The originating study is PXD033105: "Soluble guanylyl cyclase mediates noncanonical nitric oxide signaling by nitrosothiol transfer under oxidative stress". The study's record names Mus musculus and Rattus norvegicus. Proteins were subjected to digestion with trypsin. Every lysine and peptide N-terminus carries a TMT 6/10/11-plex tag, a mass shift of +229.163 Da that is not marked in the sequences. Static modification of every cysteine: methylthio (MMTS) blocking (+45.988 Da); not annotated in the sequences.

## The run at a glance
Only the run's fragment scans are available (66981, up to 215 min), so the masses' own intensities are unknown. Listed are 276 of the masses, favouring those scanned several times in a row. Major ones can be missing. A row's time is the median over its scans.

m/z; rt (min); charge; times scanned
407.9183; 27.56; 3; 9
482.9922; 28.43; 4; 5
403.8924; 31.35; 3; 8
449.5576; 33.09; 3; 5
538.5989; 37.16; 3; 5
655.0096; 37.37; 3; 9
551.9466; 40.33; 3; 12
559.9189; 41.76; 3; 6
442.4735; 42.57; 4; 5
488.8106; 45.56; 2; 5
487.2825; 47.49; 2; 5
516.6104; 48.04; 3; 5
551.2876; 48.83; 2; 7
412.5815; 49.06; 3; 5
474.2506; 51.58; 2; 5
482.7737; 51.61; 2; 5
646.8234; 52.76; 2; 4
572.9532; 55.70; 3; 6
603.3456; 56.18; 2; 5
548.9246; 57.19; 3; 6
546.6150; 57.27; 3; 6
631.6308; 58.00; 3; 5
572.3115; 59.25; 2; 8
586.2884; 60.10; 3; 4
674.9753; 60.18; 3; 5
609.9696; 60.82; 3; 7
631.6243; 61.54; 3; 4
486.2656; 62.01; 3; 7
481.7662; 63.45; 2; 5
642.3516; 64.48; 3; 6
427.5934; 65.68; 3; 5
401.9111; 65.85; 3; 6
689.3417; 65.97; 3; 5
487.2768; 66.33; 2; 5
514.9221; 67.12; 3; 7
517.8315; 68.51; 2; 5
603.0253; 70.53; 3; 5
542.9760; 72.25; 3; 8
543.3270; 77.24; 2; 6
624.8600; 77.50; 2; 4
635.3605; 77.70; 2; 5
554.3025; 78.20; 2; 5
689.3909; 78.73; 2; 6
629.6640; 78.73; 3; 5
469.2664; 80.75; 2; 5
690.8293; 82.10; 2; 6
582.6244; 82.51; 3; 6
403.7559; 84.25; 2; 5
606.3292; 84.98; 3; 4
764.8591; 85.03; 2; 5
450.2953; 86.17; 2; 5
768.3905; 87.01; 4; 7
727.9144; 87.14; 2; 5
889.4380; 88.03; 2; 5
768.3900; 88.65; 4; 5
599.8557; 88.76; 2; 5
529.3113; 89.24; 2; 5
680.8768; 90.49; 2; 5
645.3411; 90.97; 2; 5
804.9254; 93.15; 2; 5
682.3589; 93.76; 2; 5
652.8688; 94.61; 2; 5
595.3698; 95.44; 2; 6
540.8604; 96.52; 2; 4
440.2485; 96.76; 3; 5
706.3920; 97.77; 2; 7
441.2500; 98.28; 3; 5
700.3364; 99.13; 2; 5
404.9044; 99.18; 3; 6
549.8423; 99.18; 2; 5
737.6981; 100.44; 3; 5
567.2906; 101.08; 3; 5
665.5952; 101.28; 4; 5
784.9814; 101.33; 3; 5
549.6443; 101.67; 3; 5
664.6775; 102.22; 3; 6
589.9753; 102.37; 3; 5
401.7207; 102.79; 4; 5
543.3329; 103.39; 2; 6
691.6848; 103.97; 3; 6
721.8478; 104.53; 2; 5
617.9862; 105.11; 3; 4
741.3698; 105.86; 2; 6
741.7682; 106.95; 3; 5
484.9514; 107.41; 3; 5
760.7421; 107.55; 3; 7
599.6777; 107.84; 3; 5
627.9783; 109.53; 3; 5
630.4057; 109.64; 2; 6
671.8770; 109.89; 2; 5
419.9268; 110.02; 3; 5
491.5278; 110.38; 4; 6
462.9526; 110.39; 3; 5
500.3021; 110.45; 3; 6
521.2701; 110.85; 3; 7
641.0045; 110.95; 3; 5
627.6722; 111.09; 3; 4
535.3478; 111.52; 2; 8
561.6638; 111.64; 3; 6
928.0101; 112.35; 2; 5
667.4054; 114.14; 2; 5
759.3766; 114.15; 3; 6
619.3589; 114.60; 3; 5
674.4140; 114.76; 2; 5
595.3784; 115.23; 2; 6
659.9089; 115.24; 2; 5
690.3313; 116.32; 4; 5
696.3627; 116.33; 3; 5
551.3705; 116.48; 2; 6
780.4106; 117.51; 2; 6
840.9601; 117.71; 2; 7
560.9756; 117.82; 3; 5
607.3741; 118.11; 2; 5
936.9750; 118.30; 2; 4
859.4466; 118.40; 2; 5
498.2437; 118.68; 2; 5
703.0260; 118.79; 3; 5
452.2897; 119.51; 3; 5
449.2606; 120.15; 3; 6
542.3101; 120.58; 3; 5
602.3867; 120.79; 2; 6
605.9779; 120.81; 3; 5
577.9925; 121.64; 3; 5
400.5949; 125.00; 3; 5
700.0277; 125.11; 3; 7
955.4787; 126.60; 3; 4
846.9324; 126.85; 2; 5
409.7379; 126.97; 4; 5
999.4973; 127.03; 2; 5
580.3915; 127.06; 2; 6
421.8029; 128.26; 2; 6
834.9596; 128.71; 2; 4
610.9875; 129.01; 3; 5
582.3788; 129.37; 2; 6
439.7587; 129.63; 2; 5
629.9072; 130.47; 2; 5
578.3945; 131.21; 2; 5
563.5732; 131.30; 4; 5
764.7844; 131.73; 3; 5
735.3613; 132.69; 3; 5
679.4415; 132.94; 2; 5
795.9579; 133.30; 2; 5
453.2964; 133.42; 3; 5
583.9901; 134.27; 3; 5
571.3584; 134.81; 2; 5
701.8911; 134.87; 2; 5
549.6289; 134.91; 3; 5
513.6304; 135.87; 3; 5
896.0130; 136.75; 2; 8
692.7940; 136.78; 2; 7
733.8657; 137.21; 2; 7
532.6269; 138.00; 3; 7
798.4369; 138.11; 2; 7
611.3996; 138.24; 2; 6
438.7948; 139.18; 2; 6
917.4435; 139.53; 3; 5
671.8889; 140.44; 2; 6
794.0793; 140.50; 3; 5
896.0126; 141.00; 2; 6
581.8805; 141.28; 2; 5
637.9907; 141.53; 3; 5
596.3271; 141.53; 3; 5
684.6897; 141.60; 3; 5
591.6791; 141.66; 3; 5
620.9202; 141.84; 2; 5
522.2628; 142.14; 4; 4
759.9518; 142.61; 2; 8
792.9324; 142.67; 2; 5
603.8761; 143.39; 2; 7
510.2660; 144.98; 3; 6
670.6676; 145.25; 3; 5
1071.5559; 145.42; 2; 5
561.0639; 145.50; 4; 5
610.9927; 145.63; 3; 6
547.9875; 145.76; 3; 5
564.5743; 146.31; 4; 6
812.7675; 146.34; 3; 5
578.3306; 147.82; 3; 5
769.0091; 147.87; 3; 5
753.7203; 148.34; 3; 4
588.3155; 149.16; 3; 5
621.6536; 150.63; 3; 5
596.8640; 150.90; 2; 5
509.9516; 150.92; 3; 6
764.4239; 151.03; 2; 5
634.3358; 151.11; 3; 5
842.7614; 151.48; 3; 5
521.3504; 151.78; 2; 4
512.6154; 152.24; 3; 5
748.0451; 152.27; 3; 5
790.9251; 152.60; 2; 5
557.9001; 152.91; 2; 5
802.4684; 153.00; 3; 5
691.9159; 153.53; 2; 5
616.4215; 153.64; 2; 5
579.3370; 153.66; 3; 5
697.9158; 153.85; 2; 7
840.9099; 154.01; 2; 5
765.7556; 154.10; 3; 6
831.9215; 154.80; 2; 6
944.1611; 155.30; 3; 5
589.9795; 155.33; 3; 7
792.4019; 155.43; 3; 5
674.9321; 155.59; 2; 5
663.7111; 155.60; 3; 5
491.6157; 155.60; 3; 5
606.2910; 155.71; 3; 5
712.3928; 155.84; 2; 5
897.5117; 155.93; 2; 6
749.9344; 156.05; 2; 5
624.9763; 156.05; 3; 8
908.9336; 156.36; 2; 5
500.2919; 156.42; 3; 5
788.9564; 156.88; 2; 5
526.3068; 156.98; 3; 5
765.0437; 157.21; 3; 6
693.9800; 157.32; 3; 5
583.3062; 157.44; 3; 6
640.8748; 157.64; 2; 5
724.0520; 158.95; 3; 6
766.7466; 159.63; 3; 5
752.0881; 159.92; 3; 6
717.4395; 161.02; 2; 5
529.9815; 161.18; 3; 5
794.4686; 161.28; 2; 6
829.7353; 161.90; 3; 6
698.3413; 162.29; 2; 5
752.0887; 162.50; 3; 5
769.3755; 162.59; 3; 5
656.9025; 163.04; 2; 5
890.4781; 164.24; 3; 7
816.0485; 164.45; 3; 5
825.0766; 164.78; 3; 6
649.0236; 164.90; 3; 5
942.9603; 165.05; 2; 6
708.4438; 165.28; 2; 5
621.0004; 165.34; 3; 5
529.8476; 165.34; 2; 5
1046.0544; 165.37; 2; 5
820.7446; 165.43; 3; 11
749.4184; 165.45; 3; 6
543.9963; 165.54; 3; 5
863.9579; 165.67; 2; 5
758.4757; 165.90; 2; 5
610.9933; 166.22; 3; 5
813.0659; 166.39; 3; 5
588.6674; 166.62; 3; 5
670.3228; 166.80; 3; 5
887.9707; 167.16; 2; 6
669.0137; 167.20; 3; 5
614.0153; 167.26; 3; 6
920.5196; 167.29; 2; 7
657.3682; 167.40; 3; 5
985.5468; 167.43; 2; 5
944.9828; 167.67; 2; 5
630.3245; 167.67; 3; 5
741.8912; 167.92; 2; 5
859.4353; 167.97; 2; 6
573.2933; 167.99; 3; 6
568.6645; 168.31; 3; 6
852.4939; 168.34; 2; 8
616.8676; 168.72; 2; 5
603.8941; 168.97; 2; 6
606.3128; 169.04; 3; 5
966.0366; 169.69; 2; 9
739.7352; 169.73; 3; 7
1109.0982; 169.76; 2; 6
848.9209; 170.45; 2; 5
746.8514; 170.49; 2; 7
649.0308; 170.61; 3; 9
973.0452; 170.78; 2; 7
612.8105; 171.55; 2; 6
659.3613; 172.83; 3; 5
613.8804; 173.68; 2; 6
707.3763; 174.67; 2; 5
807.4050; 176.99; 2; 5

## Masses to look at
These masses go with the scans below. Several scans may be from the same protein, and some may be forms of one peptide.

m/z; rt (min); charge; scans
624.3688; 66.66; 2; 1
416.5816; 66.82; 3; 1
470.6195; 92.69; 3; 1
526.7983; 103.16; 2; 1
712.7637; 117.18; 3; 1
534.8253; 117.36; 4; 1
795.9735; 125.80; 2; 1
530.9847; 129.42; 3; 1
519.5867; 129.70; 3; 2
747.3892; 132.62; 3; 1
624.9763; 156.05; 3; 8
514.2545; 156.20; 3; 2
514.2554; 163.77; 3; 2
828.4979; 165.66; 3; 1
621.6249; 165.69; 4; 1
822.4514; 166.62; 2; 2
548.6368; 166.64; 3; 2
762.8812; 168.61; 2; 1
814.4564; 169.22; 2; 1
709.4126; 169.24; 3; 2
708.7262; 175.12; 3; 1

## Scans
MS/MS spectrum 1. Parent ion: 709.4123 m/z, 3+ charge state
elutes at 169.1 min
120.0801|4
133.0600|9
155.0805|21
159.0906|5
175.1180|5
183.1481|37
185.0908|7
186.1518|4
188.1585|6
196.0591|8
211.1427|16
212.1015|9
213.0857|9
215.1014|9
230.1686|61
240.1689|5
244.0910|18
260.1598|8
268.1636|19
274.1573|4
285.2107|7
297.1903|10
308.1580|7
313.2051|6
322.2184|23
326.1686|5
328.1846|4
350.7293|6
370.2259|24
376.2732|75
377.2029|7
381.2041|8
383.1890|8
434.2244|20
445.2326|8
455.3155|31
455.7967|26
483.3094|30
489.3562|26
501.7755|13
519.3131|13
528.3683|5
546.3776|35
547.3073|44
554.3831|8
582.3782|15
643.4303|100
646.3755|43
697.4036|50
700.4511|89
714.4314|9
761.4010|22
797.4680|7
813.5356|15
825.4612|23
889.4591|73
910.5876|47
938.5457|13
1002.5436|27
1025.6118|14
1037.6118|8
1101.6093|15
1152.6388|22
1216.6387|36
Explained peaks: 376.2732 = y1, 489.3562 = y2, 546.3776 = y3, 643.4303 = y4, 322.2184 = y4(2+), 700.4511 = y5, 350.7293 = y5(2+), 813.5356 = y6, 910.5876 = y7, 455.7967 = y7(2+), 1025.6118 = y8, 377.2029 = b1, 434.2244 = b2, 547.3073 = b3, 646.3755 = b4, 761.4010 = b5, 889.4591 = b6, 1002.5436 = b7, 1101.6093 = b8, 1216.6387 = b9, 528.3683 = y3-18, 370.2259 = b2-64, 483.3094 = b3-64, 582.3782 = b4-64, 697.4036 = b5-64, 825.4612 = b6-64, 938.5457 = b7-64, 1037.6118 = b8-64, 1152.6388 = b9-64, 519.3131 = a3, 155.0805 = int GP, 183.1481 = int PL-28, 185.0908 = int DP-28, 211.1427 = int PL, 212.1015 = int GPG, 213.0857 = int DP, 215.1014 = int VD, 244.0910 = int DQ, 268.1636 = int PLG, 326.1686 = int DPL, 328.1846 = int LVD, 383.1890 = int DPLG, 230.1686 = whole tag
Interpretation: M(+15.99)GLVDQLVDPLGPGIK [0.99]
From: Trifunctional enzyme subunit alpha, mitochondrial (Hadha, Q64428, Rattus norvegicus)

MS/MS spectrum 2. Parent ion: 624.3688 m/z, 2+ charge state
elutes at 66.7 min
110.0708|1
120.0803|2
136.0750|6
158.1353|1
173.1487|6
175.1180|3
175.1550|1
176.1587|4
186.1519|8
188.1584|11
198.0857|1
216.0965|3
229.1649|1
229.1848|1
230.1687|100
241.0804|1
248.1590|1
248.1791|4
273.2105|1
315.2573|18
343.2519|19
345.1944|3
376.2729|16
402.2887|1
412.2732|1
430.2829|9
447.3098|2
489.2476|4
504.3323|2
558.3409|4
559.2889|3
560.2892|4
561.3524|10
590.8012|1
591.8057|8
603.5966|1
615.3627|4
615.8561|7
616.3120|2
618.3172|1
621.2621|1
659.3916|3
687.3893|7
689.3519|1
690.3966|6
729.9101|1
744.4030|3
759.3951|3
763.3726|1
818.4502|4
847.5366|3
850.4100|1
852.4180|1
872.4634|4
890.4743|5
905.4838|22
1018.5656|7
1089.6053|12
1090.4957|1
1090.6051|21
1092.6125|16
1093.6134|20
Explained peaks: 376.2729 = y1, 504.3323 = y2, 561.3524 = y3, 690.3966 = y4, 818.4502 = y5, 905.4838 = y6, 343.2519 = b1, 430.2829 = b2, 558.3409 = b3, 687.3893 = b4, 744.4030 = b5, 872.4634 = b6, 412.2732 = b2-18, 315.2573 = a1, 402.2887 = a2, 659.3916 = a4, 615.3627 = precursor-18(2+), 615.8561 = precursor-17(2+), 230.1687 = whole tag
Interpretation: ISQEGQK [0.99]
From: Trifunctional enzyme subunit alpha, mitochondrial (Hadha, Q64428, Rattus norvegicus)

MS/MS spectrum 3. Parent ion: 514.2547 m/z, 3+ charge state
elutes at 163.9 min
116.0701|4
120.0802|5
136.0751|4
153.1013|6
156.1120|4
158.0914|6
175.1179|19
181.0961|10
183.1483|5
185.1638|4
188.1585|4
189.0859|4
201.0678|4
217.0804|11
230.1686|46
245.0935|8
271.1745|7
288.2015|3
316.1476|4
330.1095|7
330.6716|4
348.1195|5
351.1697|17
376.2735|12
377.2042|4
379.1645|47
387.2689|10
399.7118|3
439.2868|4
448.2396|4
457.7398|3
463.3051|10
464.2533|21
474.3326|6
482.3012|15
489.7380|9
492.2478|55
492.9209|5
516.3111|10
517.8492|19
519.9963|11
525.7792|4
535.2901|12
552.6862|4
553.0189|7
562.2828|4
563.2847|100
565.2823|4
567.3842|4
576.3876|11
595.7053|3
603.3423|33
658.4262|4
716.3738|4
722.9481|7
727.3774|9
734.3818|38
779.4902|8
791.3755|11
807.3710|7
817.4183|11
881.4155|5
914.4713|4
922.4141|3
Explained peaks: 175.1179 = y1, 288.2015 = y2, 387.2689 = y3, 516.3111 = y4, 603.3423 = y5, 734.3818 = y6, 881.4155 = y7, 489.7380 = y8(2+), 379.1645 = b1, 492.2478 = b2, 563.2847 = b3, 807.3710 = b5, 158.0914 = y1-17, 271.1745 = y2-17, 716.3738 = y6-18, 817.4183 = y7-64, 914.4713 = y8-64, 457.7398 = y8-64(2+), 351.1697 = a1, 464.2533 = a2, 535.2901 = a3, 492.9209 = precursor-64(3+), 189.0859 = int SE-28, 217.0804 = int SE, 245.0935 = int PM(+15.99), 316.1476 = int SEV, 330.1095 = int MSE-18, 348.1195 = int MSE, 230.1686 = whole tag
Interpretation: CLAPM(+15.99)MSEVIR [0.99]
From: Trifunctional enzyme subunit alpha, mitochondrial (Hadha, Q64428, Rattus norvegicus)

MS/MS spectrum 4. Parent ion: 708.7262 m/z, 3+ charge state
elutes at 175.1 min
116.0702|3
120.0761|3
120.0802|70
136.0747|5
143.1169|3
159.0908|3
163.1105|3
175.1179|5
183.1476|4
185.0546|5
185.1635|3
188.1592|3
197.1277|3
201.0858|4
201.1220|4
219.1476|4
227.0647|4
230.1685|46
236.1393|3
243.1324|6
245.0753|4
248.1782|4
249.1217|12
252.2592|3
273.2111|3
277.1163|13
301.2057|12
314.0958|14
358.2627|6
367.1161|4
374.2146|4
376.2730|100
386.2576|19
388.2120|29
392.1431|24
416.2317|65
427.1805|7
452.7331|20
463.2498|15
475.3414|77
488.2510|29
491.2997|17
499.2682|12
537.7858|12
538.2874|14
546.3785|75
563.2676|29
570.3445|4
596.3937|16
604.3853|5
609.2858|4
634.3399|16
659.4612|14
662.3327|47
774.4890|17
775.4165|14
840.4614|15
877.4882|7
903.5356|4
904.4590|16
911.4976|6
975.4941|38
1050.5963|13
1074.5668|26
Explained peaks: 376.2730 = y1, 475.3414 = y2, 546.3785 = y3, 659.4612 = y4, 774.4890 = y5, 903.5356 = y6, 1050.5963 = y7, 301.2057 = b1, 416.2317 = b2, 563.2676 = b3, 662.3327 = b4, 775.4165 = b5, 904.4590 = b6, 975.4941 = b7, 1074.5668 = b8, 358.2627 = y1-18, 499.2682 = b3-64, 840.4614 = b6-64, 911.4976 = b7-64, 273.2111 = a1, 634.3399 = a4, 201.0858 = int EA, 227.0647 = int ED-18, 243.1324 = int IE, 245.0753 = int ED, 249.1217 = int FE-28, 277.1163 = int FE, 392.1431 = int FED, 120.0802 = Imm-F, 230.1685 = whole tag
Interpretation: ADM(+15.99)VIEAVFEDLAVK [0.99]
From: Trifunctional enzyme subunit alpha, mitochondrial (Hadha, Q64428, Rattus norvegicus)

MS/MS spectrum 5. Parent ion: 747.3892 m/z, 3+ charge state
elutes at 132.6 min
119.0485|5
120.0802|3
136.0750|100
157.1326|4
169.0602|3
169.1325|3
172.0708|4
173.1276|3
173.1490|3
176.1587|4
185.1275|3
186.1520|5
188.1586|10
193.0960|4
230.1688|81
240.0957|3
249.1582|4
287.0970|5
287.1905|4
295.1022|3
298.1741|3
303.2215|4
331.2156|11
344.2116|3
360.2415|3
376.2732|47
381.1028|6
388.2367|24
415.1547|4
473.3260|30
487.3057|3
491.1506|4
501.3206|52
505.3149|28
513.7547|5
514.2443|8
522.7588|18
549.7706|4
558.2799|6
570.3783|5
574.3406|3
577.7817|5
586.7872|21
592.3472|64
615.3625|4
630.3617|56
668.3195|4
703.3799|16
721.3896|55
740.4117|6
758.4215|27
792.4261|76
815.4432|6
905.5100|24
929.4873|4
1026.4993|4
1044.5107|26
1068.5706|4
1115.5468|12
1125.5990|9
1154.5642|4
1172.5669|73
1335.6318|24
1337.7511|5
Explained peaks: 376.2732 = y1, 505.3149 = y2, 592.3472 = y3, 721.3896 = y4, 792.4261 = y5, 905.5100 = y6, 1068.5706 = y7, 1125.5990 = y8, 331.2156 = b1, 388.2367 = b2, 501.3206 = b3, 630.3617 = b4, 758.4215 = b5, 815.4432 = b6, 929.4873 = b7, 1044.5107 = b8, 1115.5468 = b9, 1172.5669 = b10, 1335.6318 = b11, 487.3057 = y2-18, 574.3406 = y3-18, 703.3799 = y4-18, 740.4117 = b5-18, 1026.4993 = b8-18, 1154.5642 = b10-18, 303.2215 = a1, 360.2415 = a2, 473.3260 = a3, 157.1326 = int LA-28, 172.0708 = int GN, 185.1275 = int LA, 287.0970 = int GND, 415.1547 = int QGND, 136.0750 = Imm-Y, 230.1688 = whole tag
Interpretation: TGLEQGNDAGYLAESEK [0.90]
From: Trifunctional enzyme subunit alpha, mitochondrial (Hadha, Q64428, Rattus norvegicus)

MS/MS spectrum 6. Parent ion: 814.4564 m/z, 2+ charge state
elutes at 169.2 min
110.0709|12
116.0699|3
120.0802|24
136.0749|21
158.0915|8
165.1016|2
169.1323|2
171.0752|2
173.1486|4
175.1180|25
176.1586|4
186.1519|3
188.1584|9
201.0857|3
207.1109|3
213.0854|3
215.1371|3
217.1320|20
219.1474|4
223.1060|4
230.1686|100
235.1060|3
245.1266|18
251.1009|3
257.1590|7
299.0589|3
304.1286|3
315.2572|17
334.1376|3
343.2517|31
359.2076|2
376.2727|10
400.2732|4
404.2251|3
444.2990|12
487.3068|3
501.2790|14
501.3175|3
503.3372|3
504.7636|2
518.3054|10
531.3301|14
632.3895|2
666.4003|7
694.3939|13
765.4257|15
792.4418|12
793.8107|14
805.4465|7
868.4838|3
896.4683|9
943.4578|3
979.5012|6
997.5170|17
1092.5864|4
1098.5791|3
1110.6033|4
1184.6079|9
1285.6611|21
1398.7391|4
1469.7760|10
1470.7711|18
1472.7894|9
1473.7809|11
Explained peaks: 175.1180 = y1, 518.3054 = y4, 1184.6079 = y10, 1285.6611 = y11, 343.2517 = b1, 444.2990 = b2, 531.3301 = b3, 694.3939 = b4, 765.4257 = b5, 896.4683 = b6, 997.5170 = b7, 1110.6033 = b8, 158.0915 = y1-17, 257.1590 = y2-17, 404.2251 = y3-17, 501.2790 = y4-17, 979.5012 = b7-18, 1092.5864 = b8-18, 315.2572 = a1, 503.3372 = a3, 666.4003 = a4, 805.4465 = precursor-18(2+), 207.1109 = int YA-28, 215.1371 = int TI, 217.1320 = int PF-28, 223.1060 = int SY-28, 235.1060 = int YA, 245.1266 = int PF, 251.1009 = int SY, 304.1286 = int AMT, 120.0802 = Imm-F, 136.0749 = Imm-Y, 230.1686 = whole tag
Interpretation: LTSYAMTIPFVR [0.99]
From: Trifunctional enzyme subunit alpha, mitochondrial (Hadha, Q64428, Rattus norvegicus)

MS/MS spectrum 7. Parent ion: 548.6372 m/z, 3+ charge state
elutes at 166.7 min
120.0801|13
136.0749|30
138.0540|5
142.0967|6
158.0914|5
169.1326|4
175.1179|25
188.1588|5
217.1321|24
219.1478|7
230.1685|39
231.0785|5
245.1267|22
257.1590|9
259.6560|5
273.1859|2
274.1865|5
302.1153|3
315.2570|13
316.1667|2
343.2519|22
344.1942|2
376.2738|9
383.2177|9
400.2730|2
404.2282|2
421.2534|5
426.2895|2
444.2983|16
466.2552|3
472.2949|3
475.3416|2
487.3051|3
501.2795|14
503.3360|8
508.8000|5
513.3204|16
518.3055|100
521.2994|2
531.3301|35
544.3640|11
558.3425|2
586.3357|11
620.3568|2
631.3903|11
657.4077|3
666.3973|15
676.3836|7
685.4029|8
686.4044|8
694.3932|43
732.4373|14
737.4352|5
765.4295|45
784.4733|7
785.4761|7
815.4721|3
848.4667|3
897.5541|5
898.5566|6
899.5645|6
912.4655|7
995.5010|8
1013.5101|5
Against scan 6, the neutral mass is about 15.99 Da heavier. Recurring here: that scan's b1, b2, b3, b4, b5, y1 and y4. Shifted by that mass: that scan's b6 to 912.4655, b7 to 1013.5101.
Explained peaks: 175.1179 = y1, 274.1865 = y2, 421.2534 = y3, 518.3055 = y4, 259.6560 = y4(2+), 631.3903 = y5, 732.4373 = y6, 343.2519 = b1, 444.2983 = b2, 531.3301 = b3, 694.3932 = b4, 765.4295 = b5, 912.4655 = b6, 1013.5101 = b7, 158.0914 = y1-17, 257.1590 = y2-17, 404.2282 = y3-17, 501.2795 = y4-17, 815.4721 = y7-64, 426.2895 = b2-18, 513.3204 = b3-18, 676.3836 = b4-18, 848.4667 = b6-64, 995.5010 = b7-18, 315.2570 = a1, 503.3360 = a3, 666.3973 = a4, 737.4352 = a5, 217.1321 = int PF-28, 245.1267 = int PF, 344.1942 = int PFV, 120.0801 = Imm-F, 136.0749 = Imm-Y, 230.1685 = whole tag
Interpretation: LTSYAM(+15.99)TIPFVR [0.99]
From: Trifunctional enzyme subunit alpha, mitochondrial (Hadha, Q64428, Rattus norvegicus)

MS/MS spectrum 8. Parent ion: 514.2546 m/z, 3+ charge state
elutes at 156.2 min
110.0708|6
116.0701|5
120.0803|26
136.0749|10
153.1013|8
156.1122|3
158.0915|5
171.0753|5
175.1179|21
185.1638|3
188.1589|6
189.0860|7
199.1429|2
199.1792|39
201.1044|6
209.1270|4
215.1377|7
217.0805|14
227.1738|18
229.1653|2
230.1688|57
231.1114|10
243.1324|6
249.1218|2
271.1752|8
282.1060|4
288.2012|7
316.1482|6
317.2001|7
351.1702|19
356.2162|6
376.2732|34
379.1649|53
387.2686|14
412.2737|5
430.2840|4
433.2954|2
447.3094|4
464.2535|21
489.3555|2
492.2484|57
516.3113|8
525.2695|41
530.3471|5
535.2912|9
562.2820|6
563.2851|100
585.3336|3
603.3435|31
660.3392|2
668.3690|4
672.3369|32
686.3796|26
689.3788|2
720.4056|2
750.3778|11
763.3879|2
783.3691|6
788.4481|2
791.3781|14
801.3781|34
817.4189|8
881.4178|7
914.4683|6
The same precursor as scan 3, but 8 min earlier. A modification may sit on another residue here, which would move the fragments between the two sites. Recurring here: scan 3's b2, b3, y1, y2, y3, y4, y5 and y7.
Explained peaks: 175.1179 = y1, 288.2012 = y2, 387.2686 = y3, 516.3113 = y4, 603.3435 = y5, 750.3778 = y6, 881.4178 = y7, 379.1649 = b1, 492.2484 = b2, 563.2851 = b3, 660.3392 = b4, 791.3781 = b5, 158.0915 = y1-17, 271.1752 = y2-17, 585.3336 = y5-18, 686.3796 = y6-64, 817.4189 = y7-64, 914.4683 = y8-64, 351.1702 = a1, 464.2535 = a2, 535.2912 = a3, 763.3879 = a5, 189.0860 = int SE-28, 217.0805 = int SE, 316.1482 = int SEV, 230.1688 = whole tag
Interpretation: CLAPMM(+15.99)SEVIR [0.99]
From: Trifunctional enzyme subunit alpha, mitochondrial (Hadha, Q64428, Rattus norvegicus)

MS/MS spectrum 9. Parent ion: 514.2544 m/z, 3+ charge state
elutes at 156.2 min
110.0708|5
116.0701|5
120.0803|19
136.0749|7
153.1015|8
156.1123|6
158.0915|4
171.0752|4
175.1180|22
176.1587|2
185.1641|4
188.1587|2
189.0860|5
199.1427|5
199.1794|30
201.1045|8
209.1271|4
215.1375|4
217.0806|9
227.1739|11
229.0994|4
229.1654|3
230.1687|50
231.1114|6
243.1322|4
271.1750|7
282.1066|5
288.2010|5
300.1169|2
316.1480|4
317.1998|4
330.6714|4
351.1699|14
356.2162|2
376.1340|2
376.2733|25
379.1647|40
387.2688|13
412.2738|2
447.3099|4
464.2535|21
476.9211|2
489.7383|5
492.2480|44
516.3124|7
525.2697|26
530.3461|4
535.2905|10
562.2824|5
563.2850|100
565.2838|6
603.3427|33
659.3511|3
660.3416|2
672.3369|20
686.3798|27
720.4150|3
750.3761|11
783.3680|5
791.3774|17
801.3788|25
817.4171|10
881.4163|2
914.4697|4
Same precursor as scan 8 and at about the same time. The peaks in common include that scan's b5, y1, y2, y3, y4, y5, y6 and y7.
Explained peaks: 175.1180 = y1, 288.2010 = y2, 387.2688 = y3, 516.3124 = y4, 603.3427 = y5, 750.3761 = y6, 881.4163 = y7, 489.7383 = y8(2+), 379.1647 = b1, 492.2480 = b2, 563.2850 = b3, 660.3416 = b4, 791.3774 = b5, 158.0915 = y1-17, 271.1750 = y2-17, 686.3798 = y6-64, 817.4171 = y7-64, 914.4697 = y8-64, 351.1699 = a1, 464.2535 = a2, 535.2905 = a3, 189.0860 = int SE-28, 201.1045 = int PM-28, 217.0806 = int SE, 229.0994 = int PM, 316.1480 = int SEV, 376.1340 = int PMM(+15.99), 230.1687 = whole tag
Interpretation: CLAPMM(+15.99)SEVIR [0.99]
From: Trifunctional enzyme subunit alpha, mitochondrial (Hadha, Q64428, Rattus norvegicus)

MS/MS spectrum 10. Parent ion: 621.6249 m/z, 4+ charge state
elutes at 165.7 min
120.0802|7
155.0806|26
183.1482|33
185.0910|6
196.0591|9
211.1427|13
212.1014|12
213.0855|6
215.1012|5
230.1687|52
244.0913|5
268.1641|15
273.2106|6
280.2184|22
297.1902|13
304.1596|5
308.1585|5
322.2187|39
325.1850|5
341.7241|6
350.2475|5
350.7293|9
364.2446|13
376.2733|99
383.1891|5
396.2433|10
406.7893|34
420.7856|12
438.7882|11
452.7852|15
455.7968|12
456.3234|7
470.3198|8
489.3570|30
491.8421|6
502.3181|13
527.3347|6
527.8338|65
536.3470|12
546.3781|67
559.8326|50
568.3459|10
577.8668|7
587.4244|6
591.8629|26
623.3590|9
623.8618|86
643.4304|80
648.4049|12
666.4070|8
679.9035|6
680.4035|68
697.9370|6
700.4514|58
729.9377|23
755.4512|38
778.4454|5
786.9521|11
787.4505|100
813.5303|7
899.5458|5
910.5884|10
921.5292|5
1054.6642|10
Compared with scan 1, this peptide measures about 357.26 Da heavier. Shared peaks include that scan's y3, y4, y4(2+), y5, y5(2+), y6, y7 and y7(2+).
Explained peaks: 376.2733 = y1, 489.3570 = y2, 546.3781 = y3, 643.4304 = y4, 322.2187 = y4(2+), 700.4514 = y5, 350.7293 = y5(2+), 813.5303 = y6, 910.5884 = y7, 455.7968 = y7(2+), 587.4244 = b1, 396.2433 = b3(2+), 452.7852 = b4(2+), 502.3181 = b5(2+), 559.8326 = b6(2+), 623.8618 = b7(2+), 680.4035 = b8(2+), 729.9377 = b9(2+), 787.4505 = b10(2+), 1054.6642 = b6-64, 778.4454 = b10-18(2+), 155.0806 = int GP, 183.1482 = int PL-28, 185.0910 = int DP-28, 211.1427 = int PL, 212.1014 = int GPG, 213.0855 = int DP, 215.1012 = int VD, 244.0913 = int DQ, 268.1641 = int PLG, 325.1850 = int LGPG, 383.1891 = int DPLG, 230.1687 = whole tag
Interpretation: KM(+15.99)GLVDQLVDPLGPGIK [0.99]
From: Trifunctional enzyme subunit alpha, mitochondrial (Hadha, Q64428, Rattus norvegicus)

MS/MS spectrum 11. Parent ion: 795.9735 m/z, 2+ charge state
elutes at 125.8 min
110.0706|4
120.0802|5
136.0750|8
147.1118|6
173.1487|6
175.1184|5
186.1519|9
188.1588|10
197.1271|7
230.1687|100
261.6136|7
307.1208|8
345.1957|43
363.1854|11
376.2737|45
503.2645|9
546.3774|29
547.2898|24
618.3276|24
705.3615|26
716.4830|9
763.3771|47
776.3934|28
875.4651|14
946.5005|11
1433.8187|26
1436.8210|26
Explained peaks: 376.2737 = y1, 546.3774 = y3, 716.4830 = y5, 345.1957 = b1, 547.2898 = b3, 618.3276 = b4, 705.3615 = b5, 776.3934 = b6, 875.4651 = b7, 946.5005 = b8, 230.1687 = whole tag
Interpretation: DTTASAVAVGLK [0.99]
From: Trifunctional enzyme subunit alpha, mitochondrial (Hadha, Q64428, Rattus norvegicus)

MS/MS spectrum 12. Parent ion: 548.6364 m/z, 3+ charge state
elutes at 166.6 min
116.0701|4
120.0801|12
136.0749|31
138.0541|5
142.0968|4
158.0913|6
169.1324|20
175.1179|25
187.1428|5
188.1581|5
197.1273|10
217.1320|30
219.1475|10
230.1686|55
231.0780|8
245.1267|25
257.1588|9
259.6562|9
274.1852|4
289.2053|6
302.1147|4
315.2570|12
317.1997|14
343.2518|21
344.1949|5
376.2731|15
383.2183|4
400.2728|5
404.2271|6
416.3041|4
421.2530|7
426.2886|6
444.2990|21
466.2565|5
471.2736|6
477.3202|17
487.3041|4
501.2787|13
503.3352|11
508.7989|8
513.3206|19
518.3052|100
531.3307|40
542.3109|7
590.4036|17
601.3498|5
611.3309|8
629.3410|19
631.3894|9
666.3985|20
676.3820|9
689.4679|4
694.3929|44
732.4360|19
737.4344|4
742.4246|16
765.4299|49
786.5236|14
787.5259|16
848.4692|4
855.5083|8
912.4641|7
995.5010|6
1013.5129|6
The same precursor as scan 7 and at about the same time. Shared peaks include that scan's b7, y1, y2, y3, y4, y4(2+), y5 and y6.
Explained peaks: 175.1179 = y1, 274.1852 = y2, 421.2530 = y3, 518.3052 = y4, 259.6562 = y4(2+), 631.3894 = y5, 732.4360 = y6, 343.2518 = b1, 444.2990 = b2, 531.3307 = b3, 694.3929 = b4, 765.4299 = b5, 912.4641 = b6, 1013.5129 = b7, 158.0913 = y1-17, 257.1588 = y2-17, 404.2271 = y3-17, 501.2787 = y4-17, 426.2886 = b2-18, 513.3206 = b3-18, 676.3820 = b4-18, 848.4692 = b6-64, 995.5010 = b7-18, 315.2570 = a1, 416.3041 = a2, 503.3352 = a3, 666.3985 = a4, 737.4344 = a5, 217.1320 = int PF-28, 245.1267 = int PF, 344.1949 = int PFV, 120.0801 = Imm-F, 136.0749 = Imm-Y, 230.1686 = whole tag
Interpretation: LTSYAM(+15.99)TIPFVR [0.99]
From: Trifunctional enzyme subunit alpha, mitochondrial (Hadha, Q64428, Rattus norvegicus)

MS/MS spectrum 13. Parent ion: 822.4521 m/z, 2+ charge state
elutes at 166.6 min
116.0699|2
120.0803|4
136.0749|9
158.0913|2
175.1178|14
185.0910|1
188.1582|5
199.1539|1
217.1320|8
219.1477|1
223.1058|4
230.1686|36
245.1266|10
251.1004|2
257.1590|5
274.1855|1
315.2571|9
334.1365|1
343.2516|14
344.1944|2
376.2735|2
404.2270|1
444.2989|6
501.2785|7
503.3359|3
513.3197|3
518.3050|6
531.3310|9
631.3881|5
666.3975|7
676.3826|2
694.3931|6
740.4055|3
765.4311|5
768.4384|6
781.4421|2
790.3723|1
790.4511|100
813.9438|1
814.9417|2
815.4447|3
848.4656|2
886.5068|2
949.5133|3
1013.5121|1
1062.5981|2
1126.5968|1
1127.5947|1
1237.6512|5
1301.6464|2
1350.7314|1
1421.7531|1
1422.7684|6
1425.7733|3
The same neutral mass as scan 7, in a different charge state and at about the same time. The peaks in common include scan 7's b3, b4, b5, b7, y1, y2, y4 and y5.
Explained peaks: 175.1178 = y1, 274.1855 = y2, 518.3050 = y4, 631.3881 = y5, 1301.6464 = y11, 343.2516 = b1, 444.2989 = b2, 531.3310 = b3, 694.3931 = b4, 765.4311 = b5, 1013.5121 = b7, 1126.5968 = b8, 158.0913 = y1-17, 257.1590 = y2-17, 404.2270 = y3-17, 501.2785 = y4-17, 886.5068 = y8-64, 1237.6512 = y11-64, 513.3197 = b3-18, 676.3826 = b4-18, 848.4656 = b6-64, 949.5133 = b7-64, 1062.5981 = b8-64, 315.2571 = a1, 503.3359 = a3, 666.3975 = a4, 790.4511 = precursor-64(2+), 813.9438 = precursor-17(2+), 344.1944 = int PFV, 120.0803 = Imm-F, 136.0749 = Imm-Y, 230.1686 = whole tag, 1127.5947 = b8+i
Interpretation: LTSYAM(+15.99)TIPFVR [0.99]
From: Trifunctional enzyme subunit alpha, mitochondrial (Hadha, Q64428, Rattus norvegicus)

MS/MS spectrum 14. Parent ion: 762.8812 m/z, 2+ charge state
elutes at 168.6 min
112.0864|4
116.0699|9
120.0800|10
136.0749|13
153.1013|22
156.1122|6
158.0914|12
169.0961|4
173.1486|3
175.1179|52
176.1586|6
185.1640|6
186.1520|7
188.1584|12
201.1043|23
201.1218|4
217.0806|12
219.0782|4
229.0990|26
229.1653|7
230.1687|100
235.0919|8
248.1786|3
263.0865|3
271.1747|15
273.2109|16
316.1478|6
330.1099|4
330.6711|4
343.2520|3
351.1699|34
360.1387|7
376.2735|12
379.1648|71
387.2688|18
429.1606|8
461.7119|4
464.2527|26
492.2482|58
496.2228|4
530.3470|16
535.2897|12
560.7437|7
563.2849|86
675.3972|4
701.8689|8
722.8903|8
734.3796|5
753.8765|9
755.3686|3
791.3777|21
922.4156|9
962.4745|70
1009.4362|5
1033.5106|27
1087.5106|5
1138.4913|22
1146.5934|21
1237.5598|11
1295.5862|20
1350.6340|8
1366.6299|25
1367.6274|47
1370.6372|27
Compared with scan 9, the neutral mass is about 15.99 Da lighter. Shared peaks include scan 9's b1, b2, b3, b5, y1 and y3. Moved by the same mass: scan 9's y6 to 734.3796.
Explained peaks: 175.1179 = y1, 387.2688 = y3, 734.3796 = y6, 962.4745 = y8, 1033.5106 = y9, 1146.5934 = y10, 379.1648 = b1, 492.2482 = b2, 563.2849 = b3, 791.3777 = b5, 922.4156 = b6, 1138.4913 = b8, 1237.5598 = b9, 1350.6340 = b10, 158.0914 = y1-17, 271.1747 = y2-17, 351.1699 = a1, 464.2527 = a2, 535.2897 = a3, 753.8765 = precursor-18(2+), 169.0961 = int AP, 201.1043 = int PM-28, 217.0806 = int SE, 219.0782 = int MS, 229.0990 = int PM, 235.0919 = int MM-28, 263.0865 = int MM, 316.1478 = int SEV, 360.1387 = int PMM, 112.0864 = Imm-R-17, 230.1687 = whole tag
Interpretation: CLAPMMSEVIR [0.99]
From: Trifunctional enzyme subunit alpha, mitochondrial (Hadha, Q64428, Rattus norvegicus)

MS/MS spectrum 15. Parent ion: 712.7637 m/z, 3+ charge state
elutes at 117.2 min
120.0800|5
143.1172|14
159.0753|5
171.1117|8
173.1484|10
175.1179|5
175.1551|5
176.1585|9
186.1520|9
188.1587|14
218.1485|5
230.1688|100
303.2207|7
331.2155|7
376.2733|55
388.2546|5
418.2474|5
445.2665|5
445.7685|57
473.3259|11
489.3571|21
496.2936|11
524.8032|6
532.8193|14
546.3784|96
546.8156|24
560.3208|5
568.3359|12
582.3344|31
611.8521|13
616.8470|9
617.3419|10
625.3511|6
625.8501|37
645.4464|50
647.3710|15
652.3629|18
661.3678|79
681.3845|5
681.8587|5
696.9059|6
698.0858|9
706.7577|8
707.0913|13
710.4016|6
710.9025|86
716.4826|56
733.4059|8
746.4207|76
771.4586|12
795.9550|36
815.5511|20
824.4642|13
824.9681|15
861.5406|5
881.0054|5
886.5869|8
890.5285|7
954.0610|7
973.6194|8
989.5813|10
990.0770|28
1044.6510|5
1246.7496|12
Against scan 11, the neutral mass is about 545.34 Da heavier. Recurring here: scan 11's y1, y3 and y5. Shifted by that mass: scan 11's b1 to 890.5285 (b4 here).
Explained peaks: 376.2733 = y1, 489.3571 = y2, 546.3784 = y3, 645.4464 = y4, 716.4826 = y5, 815.5511 = y6, 886.5869 = y7, 973.6194 = y8, 1044.6510 = y9, 1246.7496 = y11, 331.2155 = b1, 418.2474 = b2, 388.2546 = b3(2+), 890.5285 = b4, 445.7685 = b4(2+), 496.2936 = b5(2+), 546.8156 = b6(2+), 582.3344 = b7(2+), 625.8501 = b8(2+), 661.3678 = b9(2+), 710.9025 = b10(2+), 746.4207 = b11(2+), 795.9550 = b12(2+), 824.4642 = b13(2+), 881.0054 = b14(2+), 616.8470 = b8-18(2+), 617.3419 = b8-17(2+), 652.3629 = b9-18(2+), 303.2207 = a1, 706.7577 = precursor-18(3+), 707.0913 = precursor-17(3+), 143.1172 = int AV-28, 159.0753 = int AS, 171.1117 = int AV, 560.3208 = int SKD, 230.1688 = whole tag, 824.9681 = b13(2+)+i
Interpretation: TSKDTTASAVAVGLK [0.99]
From: Trifunctional enzyme subunit alpha, mitochondrial (Hadha, Q64428, Rattus norvegicus)

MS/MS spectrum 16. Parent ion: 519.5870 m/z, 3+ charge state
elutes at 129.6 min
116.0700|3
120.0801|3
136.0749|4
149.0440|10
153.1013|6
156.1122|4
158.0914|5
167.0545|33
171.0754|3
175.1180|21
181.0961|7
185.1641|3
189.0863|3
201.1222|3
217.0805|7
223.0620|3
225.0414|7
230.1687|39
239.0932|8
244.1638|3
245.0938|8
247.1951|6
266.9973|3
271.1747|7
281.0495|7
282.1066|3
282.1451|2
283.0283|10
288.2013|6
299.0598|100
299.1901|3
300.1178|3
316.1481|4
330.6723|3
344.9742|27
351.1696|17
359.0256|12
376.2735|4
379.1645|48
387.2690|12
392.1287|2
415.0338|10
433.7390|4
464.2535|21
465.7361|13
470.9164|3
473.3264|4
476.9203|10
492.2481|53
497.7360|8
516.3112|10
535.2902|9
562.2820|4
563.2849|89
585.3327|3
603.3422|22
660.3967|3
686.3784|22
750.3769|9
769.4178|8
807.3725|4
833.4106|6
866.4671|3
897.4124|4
Compared with scan 3, the neutral mass is about 16.00 Da heavier. Shared peaks include scan 3's b2, b3, b5, y1, y2, y3, y4 and y5. Shifted by that mass, divided by the ion's charge: that scan's y6 to 750.3769, y7 to 897.4124, y8(2+) to 497.7360.
Explained peaks: 175.1180 = y1, 288.2013 = y2, 387.2690 = y3, 516.3112 = y4, 603.3422 = y5, 750.3769 = y6, 897.4124 = y7, 497.7360 = y8(2+), 379.1645 = b1, 492.2481 = b2, 563.2849 = b3, 807.3725 = b5, 158.0914 = y1-17, 271.1747 = y2-17, 585.3327 = y5-18, 686.3784 = y6-64, 833.4106 = y7-64, 465.7361 = y8-64(2+), 351.1696 = a1, 464.2535 = a2, 535.2902 = a3, 189.0863 = int SE-28, 217.0805 = int SE, 245.0938 = int PM(+15.99), 316.1481 = int SEV, 392.1287 = int PM(+15.99)M(+15.99), 230.1687 = whole tag
Interpretation: CLAPM(+15.99)M(+15.99)SEVIR [0.99]
From: Trifunctional enzyme subunit alpha, mitochondrial (Hadha, Q64428, Rattus norvegicus)

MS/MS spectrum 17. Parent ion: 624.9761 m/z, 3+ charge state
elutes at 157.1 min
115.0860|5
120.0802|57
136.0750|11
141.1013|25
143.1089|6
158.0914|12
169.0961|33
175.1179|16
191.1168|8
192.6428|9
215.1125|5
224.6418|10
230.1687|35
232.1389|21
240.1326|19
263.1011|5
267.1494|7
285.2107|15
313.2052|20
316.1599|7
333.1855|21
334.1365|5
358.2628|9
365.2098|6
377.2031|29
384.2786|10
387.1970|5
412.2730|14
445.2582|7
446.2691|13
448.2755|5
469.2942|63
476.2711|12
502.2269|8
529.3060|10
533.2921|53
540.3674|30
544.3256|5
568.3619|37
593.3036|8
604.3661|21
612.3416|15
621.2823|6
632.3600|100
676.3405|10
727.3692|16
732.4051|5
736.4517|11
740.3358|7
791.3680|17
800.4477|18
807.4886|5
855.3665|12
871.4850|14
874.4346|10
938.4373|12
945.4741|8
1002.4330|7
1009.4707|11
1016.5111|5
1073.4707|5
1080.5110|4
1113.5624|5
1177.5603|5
Explained peaks: 175.1179 = y1, 232.1389 = y2, 333.1855 = y3, 446.2691 = y4, 740.3358 = y6, 855.3665 = y7, 1002.4330 = y8, 1073.4707 = y9, 621.2823 = y11(2+), 377.2031 = b1, 476.2711 = b2, 533.2921 = b3, 632.3600 = b4, 800.4477 = b6, 871.4850 = b7, 158.0914 = y1-17, 215.1125 = y2-17, 316.1599 = y3-17, 412.2730 = b2-64, 469.2942 = b3-64, 568.3619 = b4-64, 736.4517 = b6-64, 807.4886 = b7-64, 448.2755 = a2, 604.3661 = a4, 141.1013 = int PA-28, 169.0961 = int PA, 240.1326 = int PAA, 263.1011 = int FD, 334.1365 = int AFD, 387.1970 = int PAAF, 502.2269 = int PAAFD, 120.0802 = Imm-F, 230.1687 = whole tag
Interpretation: M(+15.99)VGVPAAFDM(+31.99)MLTGR [0.50]; or M(+15.99)VGVPAAFDMM(+31.99)LTGR [0.40]
These differ only in where the modification sits.
From: Trifunctional enzyme subunit alpha, mitochondrial (Hadha, Q64428, Rattus norvegicus)

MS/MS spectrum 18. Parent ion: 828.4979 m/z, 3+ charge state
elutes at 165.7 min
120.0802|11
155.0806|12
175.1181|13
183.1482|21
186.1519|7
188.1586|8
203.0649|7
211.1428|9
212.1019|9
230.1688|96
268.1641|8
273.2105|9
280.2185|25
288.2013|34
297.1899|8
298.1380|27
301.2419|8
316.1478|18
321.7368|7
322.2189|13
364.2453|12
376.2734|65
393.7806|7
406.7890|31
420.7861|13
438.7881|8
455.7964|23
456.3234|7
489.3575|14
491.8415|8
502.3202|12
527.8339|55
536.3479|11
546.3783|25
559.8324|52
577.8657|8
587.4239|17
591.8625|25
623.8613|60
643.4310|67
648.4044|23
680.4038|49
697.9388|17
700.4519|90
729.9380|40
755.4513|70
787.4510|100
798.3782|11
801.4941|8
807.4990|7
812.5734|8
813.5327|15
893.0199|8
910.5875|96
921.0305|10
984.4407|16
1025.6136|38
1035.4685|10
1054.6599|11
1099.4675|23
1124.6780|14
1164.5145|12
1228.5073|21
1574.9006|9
Same neutral mass as scan 10, in a different charge state and at about the same time. Shared peaks include scan 10's y2, y3, y4, y4(2+), y5, y6, y7 and y7(2+).
Explained peaks: 376.2734 = y1, 489.3575 = y2, 546.3783 = y3, 643.4310 = y4, 322.2189 = y4(2+), 700.4519 = y5, 813.5327 = y6, 910.5875 = y7, 455.7964 = y7(2+), 1025.6136 = y8, 1124.6780 = y9, 587.4239 = b1, 502.3202 = b5(2+), 559.8324 = b6(2+), 623.8613 = b7(2+), 680.4038 = b8(2+), 729.9380 = b9(2+), 787.4510 = b10(2+), 921.0305 = b13(2+), 1054.6599 = b6-64, 155.0806 = int GP, 183.1482 = int PL-28, 211.1428 = int PL, 212.1019 = int GPG, 268.1641 = int PLG, 230.1688 = whole tag
Interpretation: KM(+15.99)GLVDQLVDPLGPGIK [0.99]
From: Trifunctional enzyme subunit alpha, mitochondrial (Hadha, Q64428, Rattus norvegicus)

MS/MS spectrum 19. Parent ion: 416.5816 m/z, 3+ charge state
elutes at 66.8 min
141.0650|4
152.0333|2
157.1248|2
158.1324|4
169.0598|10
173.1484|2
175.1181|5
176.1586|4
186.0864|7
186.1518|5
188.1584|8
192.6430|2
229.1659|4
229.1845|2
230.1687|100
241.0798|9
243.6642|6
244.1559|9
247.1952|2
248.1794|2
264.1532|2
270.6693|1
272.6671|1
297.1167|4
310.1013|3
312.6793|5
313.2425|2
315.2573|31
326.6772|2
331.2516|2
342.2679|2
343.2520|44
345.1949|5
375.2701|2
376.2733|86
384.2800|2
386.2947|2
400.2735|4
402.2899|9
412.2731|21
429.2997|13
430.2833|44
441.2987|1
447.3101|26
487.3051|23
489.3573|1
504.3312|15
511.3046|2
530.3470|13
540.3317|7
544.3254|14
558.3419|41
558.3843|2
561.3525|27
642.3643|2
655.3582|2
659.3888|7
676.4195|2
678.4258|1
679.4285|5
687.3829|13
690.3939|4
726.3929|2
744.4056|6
Same neutral mass as scan 2, at another charge and at about the same time. Shared peaks include scan 2's b2, b3, b4, b5, y1, y2, y3 and y4.
Explained peaks: 376.2733 = y1, 504.3312 = y2, 561.3525 = y3, 690.3939 = y4, 343.2520 = b1, 430.2833 = b2, 558.3419 = b3, 687.3829 = b4, 744.4056 = b5, 487.3051 = y2-17, 244.1559 = y2-17(2+), 544.3254 = y3-17, 272.6671 = y3-17(2+), 412.2731 = b2-18, 540.3317 = b3-18, 726.3929 = b5-18, 315.2573 = a1, 402.2899 = a2, 530.3470 = a3, 659.3888 = a4, 186.0864 = int GQ, 230.1687 = whole tag
Interpretation: ISQEGQK [0.99]
From: Trifunctional enzyme subunit alpha, mitochondrial (Hadha, Q64428, Rattus norvegicus)

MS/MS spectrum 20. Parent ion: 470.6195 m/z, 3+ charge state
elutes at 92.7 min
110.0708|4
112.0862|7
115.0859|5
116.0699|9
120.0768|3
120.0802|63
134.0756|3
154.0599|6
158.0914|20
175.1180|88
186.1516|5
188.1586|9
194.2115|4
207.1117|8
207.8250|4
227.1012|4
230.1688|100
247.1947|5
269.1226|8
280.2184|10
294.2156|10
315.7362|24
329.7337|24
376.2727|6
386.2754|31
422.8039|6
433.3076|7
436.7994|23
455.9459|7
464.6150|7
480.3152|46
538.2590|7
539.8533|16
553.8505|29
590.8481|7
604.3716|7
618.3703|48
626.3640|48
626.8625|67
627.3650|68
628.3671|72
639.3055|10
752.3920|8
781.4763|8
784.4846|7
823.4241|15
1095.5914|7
Explained peaks: 175.1180 = y1, 538.2590 = y4, 639.3055 = y5, 752.3920 = y6, 823.4241 = y7, 294.2156 = b1(2+), 329.7337 = b2(2+), 386.2754 = b3(2+), 436.7994 = b4(2+), 480.3152 = b5(2+), 553.8505 = b6(2+), 618.3703 = b7(2+), 158.0914 = y1-17, 464.6150 = precursor-18(3+), 112.0862 = Imm-R-17, 120.0802 = Imm-F, 230.1688 = whole tag
Interpretation: KALTSFER [0.99]
From: Trifunctional enzyme subunit alpha, mitochondrial (Hadha, Q64428, Rattus norvegicus)

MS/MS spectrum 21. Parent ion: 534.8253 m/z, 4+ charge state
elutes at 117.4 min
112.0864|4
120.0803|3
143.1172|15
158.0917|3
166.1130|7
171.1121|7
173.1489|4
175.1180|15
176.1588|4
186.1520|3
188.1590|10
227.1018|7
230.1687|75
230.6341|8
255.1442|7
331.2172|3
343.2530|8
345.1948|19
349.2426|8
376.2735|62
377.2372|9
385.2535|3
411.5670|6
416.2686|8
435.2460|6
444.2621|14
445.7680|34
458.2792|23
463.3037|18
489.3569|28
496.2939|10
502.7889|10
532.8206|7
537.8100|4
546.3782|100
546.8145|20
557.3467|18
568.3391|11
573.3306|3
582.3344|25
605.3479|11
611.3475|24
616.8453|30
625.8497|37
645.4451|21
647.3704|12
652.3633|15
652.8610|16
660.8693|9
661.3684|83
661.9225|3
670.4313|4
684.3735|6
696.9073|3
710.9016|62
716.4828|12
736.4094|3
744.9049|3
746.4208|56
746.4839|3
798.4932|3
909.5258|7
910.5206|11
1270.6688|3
The same neutral mass as scan 15, at another charge and at about the same time. The peaks in common include scan 15's b9(2+), b10(2+), b11(2+), y1, y2, y3, y4 and y5.
Explained peaks: 376.2735 = y1, 489.3569 = y2, 546.3782 = y3, 645.4451 = y4, 716.4828 = y5, 331.2172 = b1, 445.7680 = b4(2+), 496.2939 = b5(2+), 546.8145 = b6(2+), 582.3344 = b7(2+), 625.8497 = b8(2+), 661.3684 = b9(2+), 710.9016 = b10(2+), 746.4208 = b11(2+), 537.8100 = b6-18(2+), 573.3306 = b7-18(2+), 616.8453 = b8-18(2+), 652.3633 = b9-18(2+), 652.8610 = b9-17(2+), 143.1172 = int AV-28, 171.1121 = int AV, 230.1687 = whole tag
Interpretation: TSKDTTASAVAVGLK [0.99]
From: Trifunctional enzyme subunit alpha, mitochondrial (Hadha, Q64428, Rattus norvegicus)
Looks chimeric with: DVLLQVEDERR (3+, m/z 534.30): 175.1180 = y1, 444.2621 = b2, 557.3467 = b3, 670.4313 = b4, 798.4932 = b5, 1270.6688 = b9

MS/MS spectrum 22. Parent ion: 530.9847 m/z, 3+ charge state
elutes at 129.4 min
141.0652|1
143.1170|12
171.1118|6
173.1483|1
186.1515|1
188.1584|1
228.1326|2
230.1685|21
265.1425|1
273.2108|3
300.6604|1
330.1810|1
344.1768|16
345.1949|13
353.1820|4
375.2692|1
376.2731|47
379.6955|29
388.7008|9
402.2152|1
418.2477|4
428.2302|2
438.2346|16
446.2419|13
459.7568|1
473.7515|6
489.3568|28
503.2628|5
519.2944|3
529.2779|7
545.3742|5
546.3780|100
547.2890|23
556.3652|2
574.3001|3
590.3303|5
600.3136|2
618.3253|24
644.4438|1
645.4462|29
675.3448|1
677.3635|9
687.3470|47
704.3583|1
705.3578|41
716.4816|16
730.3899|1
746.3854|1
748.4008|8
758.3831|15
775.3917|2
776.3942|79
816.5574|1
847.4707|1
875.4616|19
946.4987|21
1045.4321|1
Same neutral mass as scan 11, in a different charge state, but 4 min later. Shared peaks include scan 11's b4, b5, b6, b7, b8, y1, y3 and y5.
Explained peaks: 376.2731 = y1, 489.3568 = y2, 546.3780 = y3, 645.4462 = y4, 716.4816 = y5, 345.1949 = b1, 446.2419 = b2, 547.2890 = b3, 618.3253 = b4, 705.3578 = b5, 776.3942 = b6, 875.4616 = b7, 946.4987 = b8, 428.2302 = b2-18, 529.2779 = b3-18, 600.3136 = b4-18, 687.3470 = b5-18, 758.3831 = b6-18, 418.2477 = a2, 519.2944 = a3, 590.3303 = a4, 677.3635 = a5, 748.4008 = a6, 847.4707 = a7, 143.1170 = int AV-28, 171.1118 = int AV, 228.1326 = int AVG, 230.1685 = whole tag
Interpretation: DTTASAVAVGLK [0.99]
From: Trifunctional enzyme subunit alpha, mitochondrial (Hadha, Q64428, Rattus norvegicus)

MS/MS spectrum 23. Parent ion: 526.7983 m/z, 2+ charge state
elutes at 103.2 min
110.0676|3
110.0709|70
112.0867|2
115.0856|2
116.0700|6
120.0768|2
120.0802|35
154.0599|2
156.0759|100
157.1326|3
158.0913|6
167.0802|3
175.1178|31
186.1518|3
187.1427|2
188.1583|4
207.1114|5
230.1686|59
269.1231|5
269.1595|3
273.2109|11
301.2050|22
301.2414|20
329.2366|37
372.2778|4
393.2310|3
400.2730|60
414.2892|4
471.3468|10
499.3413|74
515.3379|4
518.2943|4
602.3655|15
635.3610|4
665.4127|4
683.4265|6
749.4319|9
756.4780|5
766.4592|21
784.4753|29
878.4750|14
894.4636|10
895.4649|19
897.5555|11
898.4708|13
Explained peaks: 175.1178 = y1, 301.2050 = b1, 414.2892 = b2, 515.3379 = b3, 602.3655 = b4, 749.4319 = b5, 878.4750 = b6, 158.0913 = y1-17, 273.2109 = a1, 112.0867 = Imm-R-17, 120.0802 = Imm-F, 230.1686 = whole tag
Interpretation: ALTSFER [0.95]
From: Trifunctional enzyme subunit alpha, mitochondrial (Hadha, Q64428, Rattus norvegicus)

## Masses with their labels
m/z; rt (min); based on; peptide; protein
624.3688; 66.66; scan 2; ISQEGQK; Hadha
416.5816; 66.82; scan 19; ISQEGQK; Hadha
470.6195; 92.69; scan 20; KALTSFER; Hadha
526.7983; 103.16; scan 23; ALTSFER; Hadha
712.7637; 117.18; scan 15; TSKDTTASAVAVGLK; Hadha
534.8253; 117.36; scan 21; TSKDTTASAVAVGLK; Hadha
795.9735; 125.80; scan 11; DTTASAVAVGLK; Hadha
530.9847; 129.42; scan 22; DTTASAVAVGLK; Hadha
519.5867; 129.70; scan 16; CLAPM(+15.99)M(+15.99)SEVIR; Hadha
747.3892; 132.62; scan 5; TGLEQGNDAGYLAESEK; Hadha
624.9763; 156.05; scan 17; M(+15.99)VGVPAAFDM(+31.99)MLTGR (site uncertain); Hadha
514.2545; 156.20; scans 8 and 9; CLAPMM(+15.99)SEVIR; Hadha
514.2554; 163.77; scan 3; CLAPM(+15.99)MSEVIR; Hadha
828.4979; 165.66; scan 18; KM(+15.99)GLVDQLVDPLGPGIK; Hadha
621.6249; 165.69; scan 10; KM(+15.99)GLVDQLVDPLGPGIK; Hadha
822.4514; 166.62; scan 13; LTSYAM(+15.99)TIPFVR; Hadha
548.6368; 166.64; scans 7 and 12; LTSYAM(+15.99)TIPFVR; Hadha
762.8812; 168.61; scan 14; CLAPMMSEVIR; Hadha
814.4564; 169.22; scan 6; LTSYAMTIPFVR; Hadha
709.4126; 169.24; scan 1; M(+15.99)GLVDQLVDPLGPGIK; Hadha
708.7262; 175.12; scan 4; ADM(+15.99)VIEAVFEDLAVK; Hadha

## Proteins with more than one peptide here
- Scans 1, 2, 3, 4, 5, 6, 7, 8, 9, 10, 11, 12, 13, 14, 15, 16, 17, 18, 19, 20, 21, 22 and 23: 12 peptides of Trifunctional enzyme subunit alpha, mitochondrial (Hadha, Q64428, Rattus norvegicus). These scans cover residues 119-125, 191-205, 214-230, 268-279, 310-326, 415-422, 441-455, 517-531 and 550-560 of its 763 residues.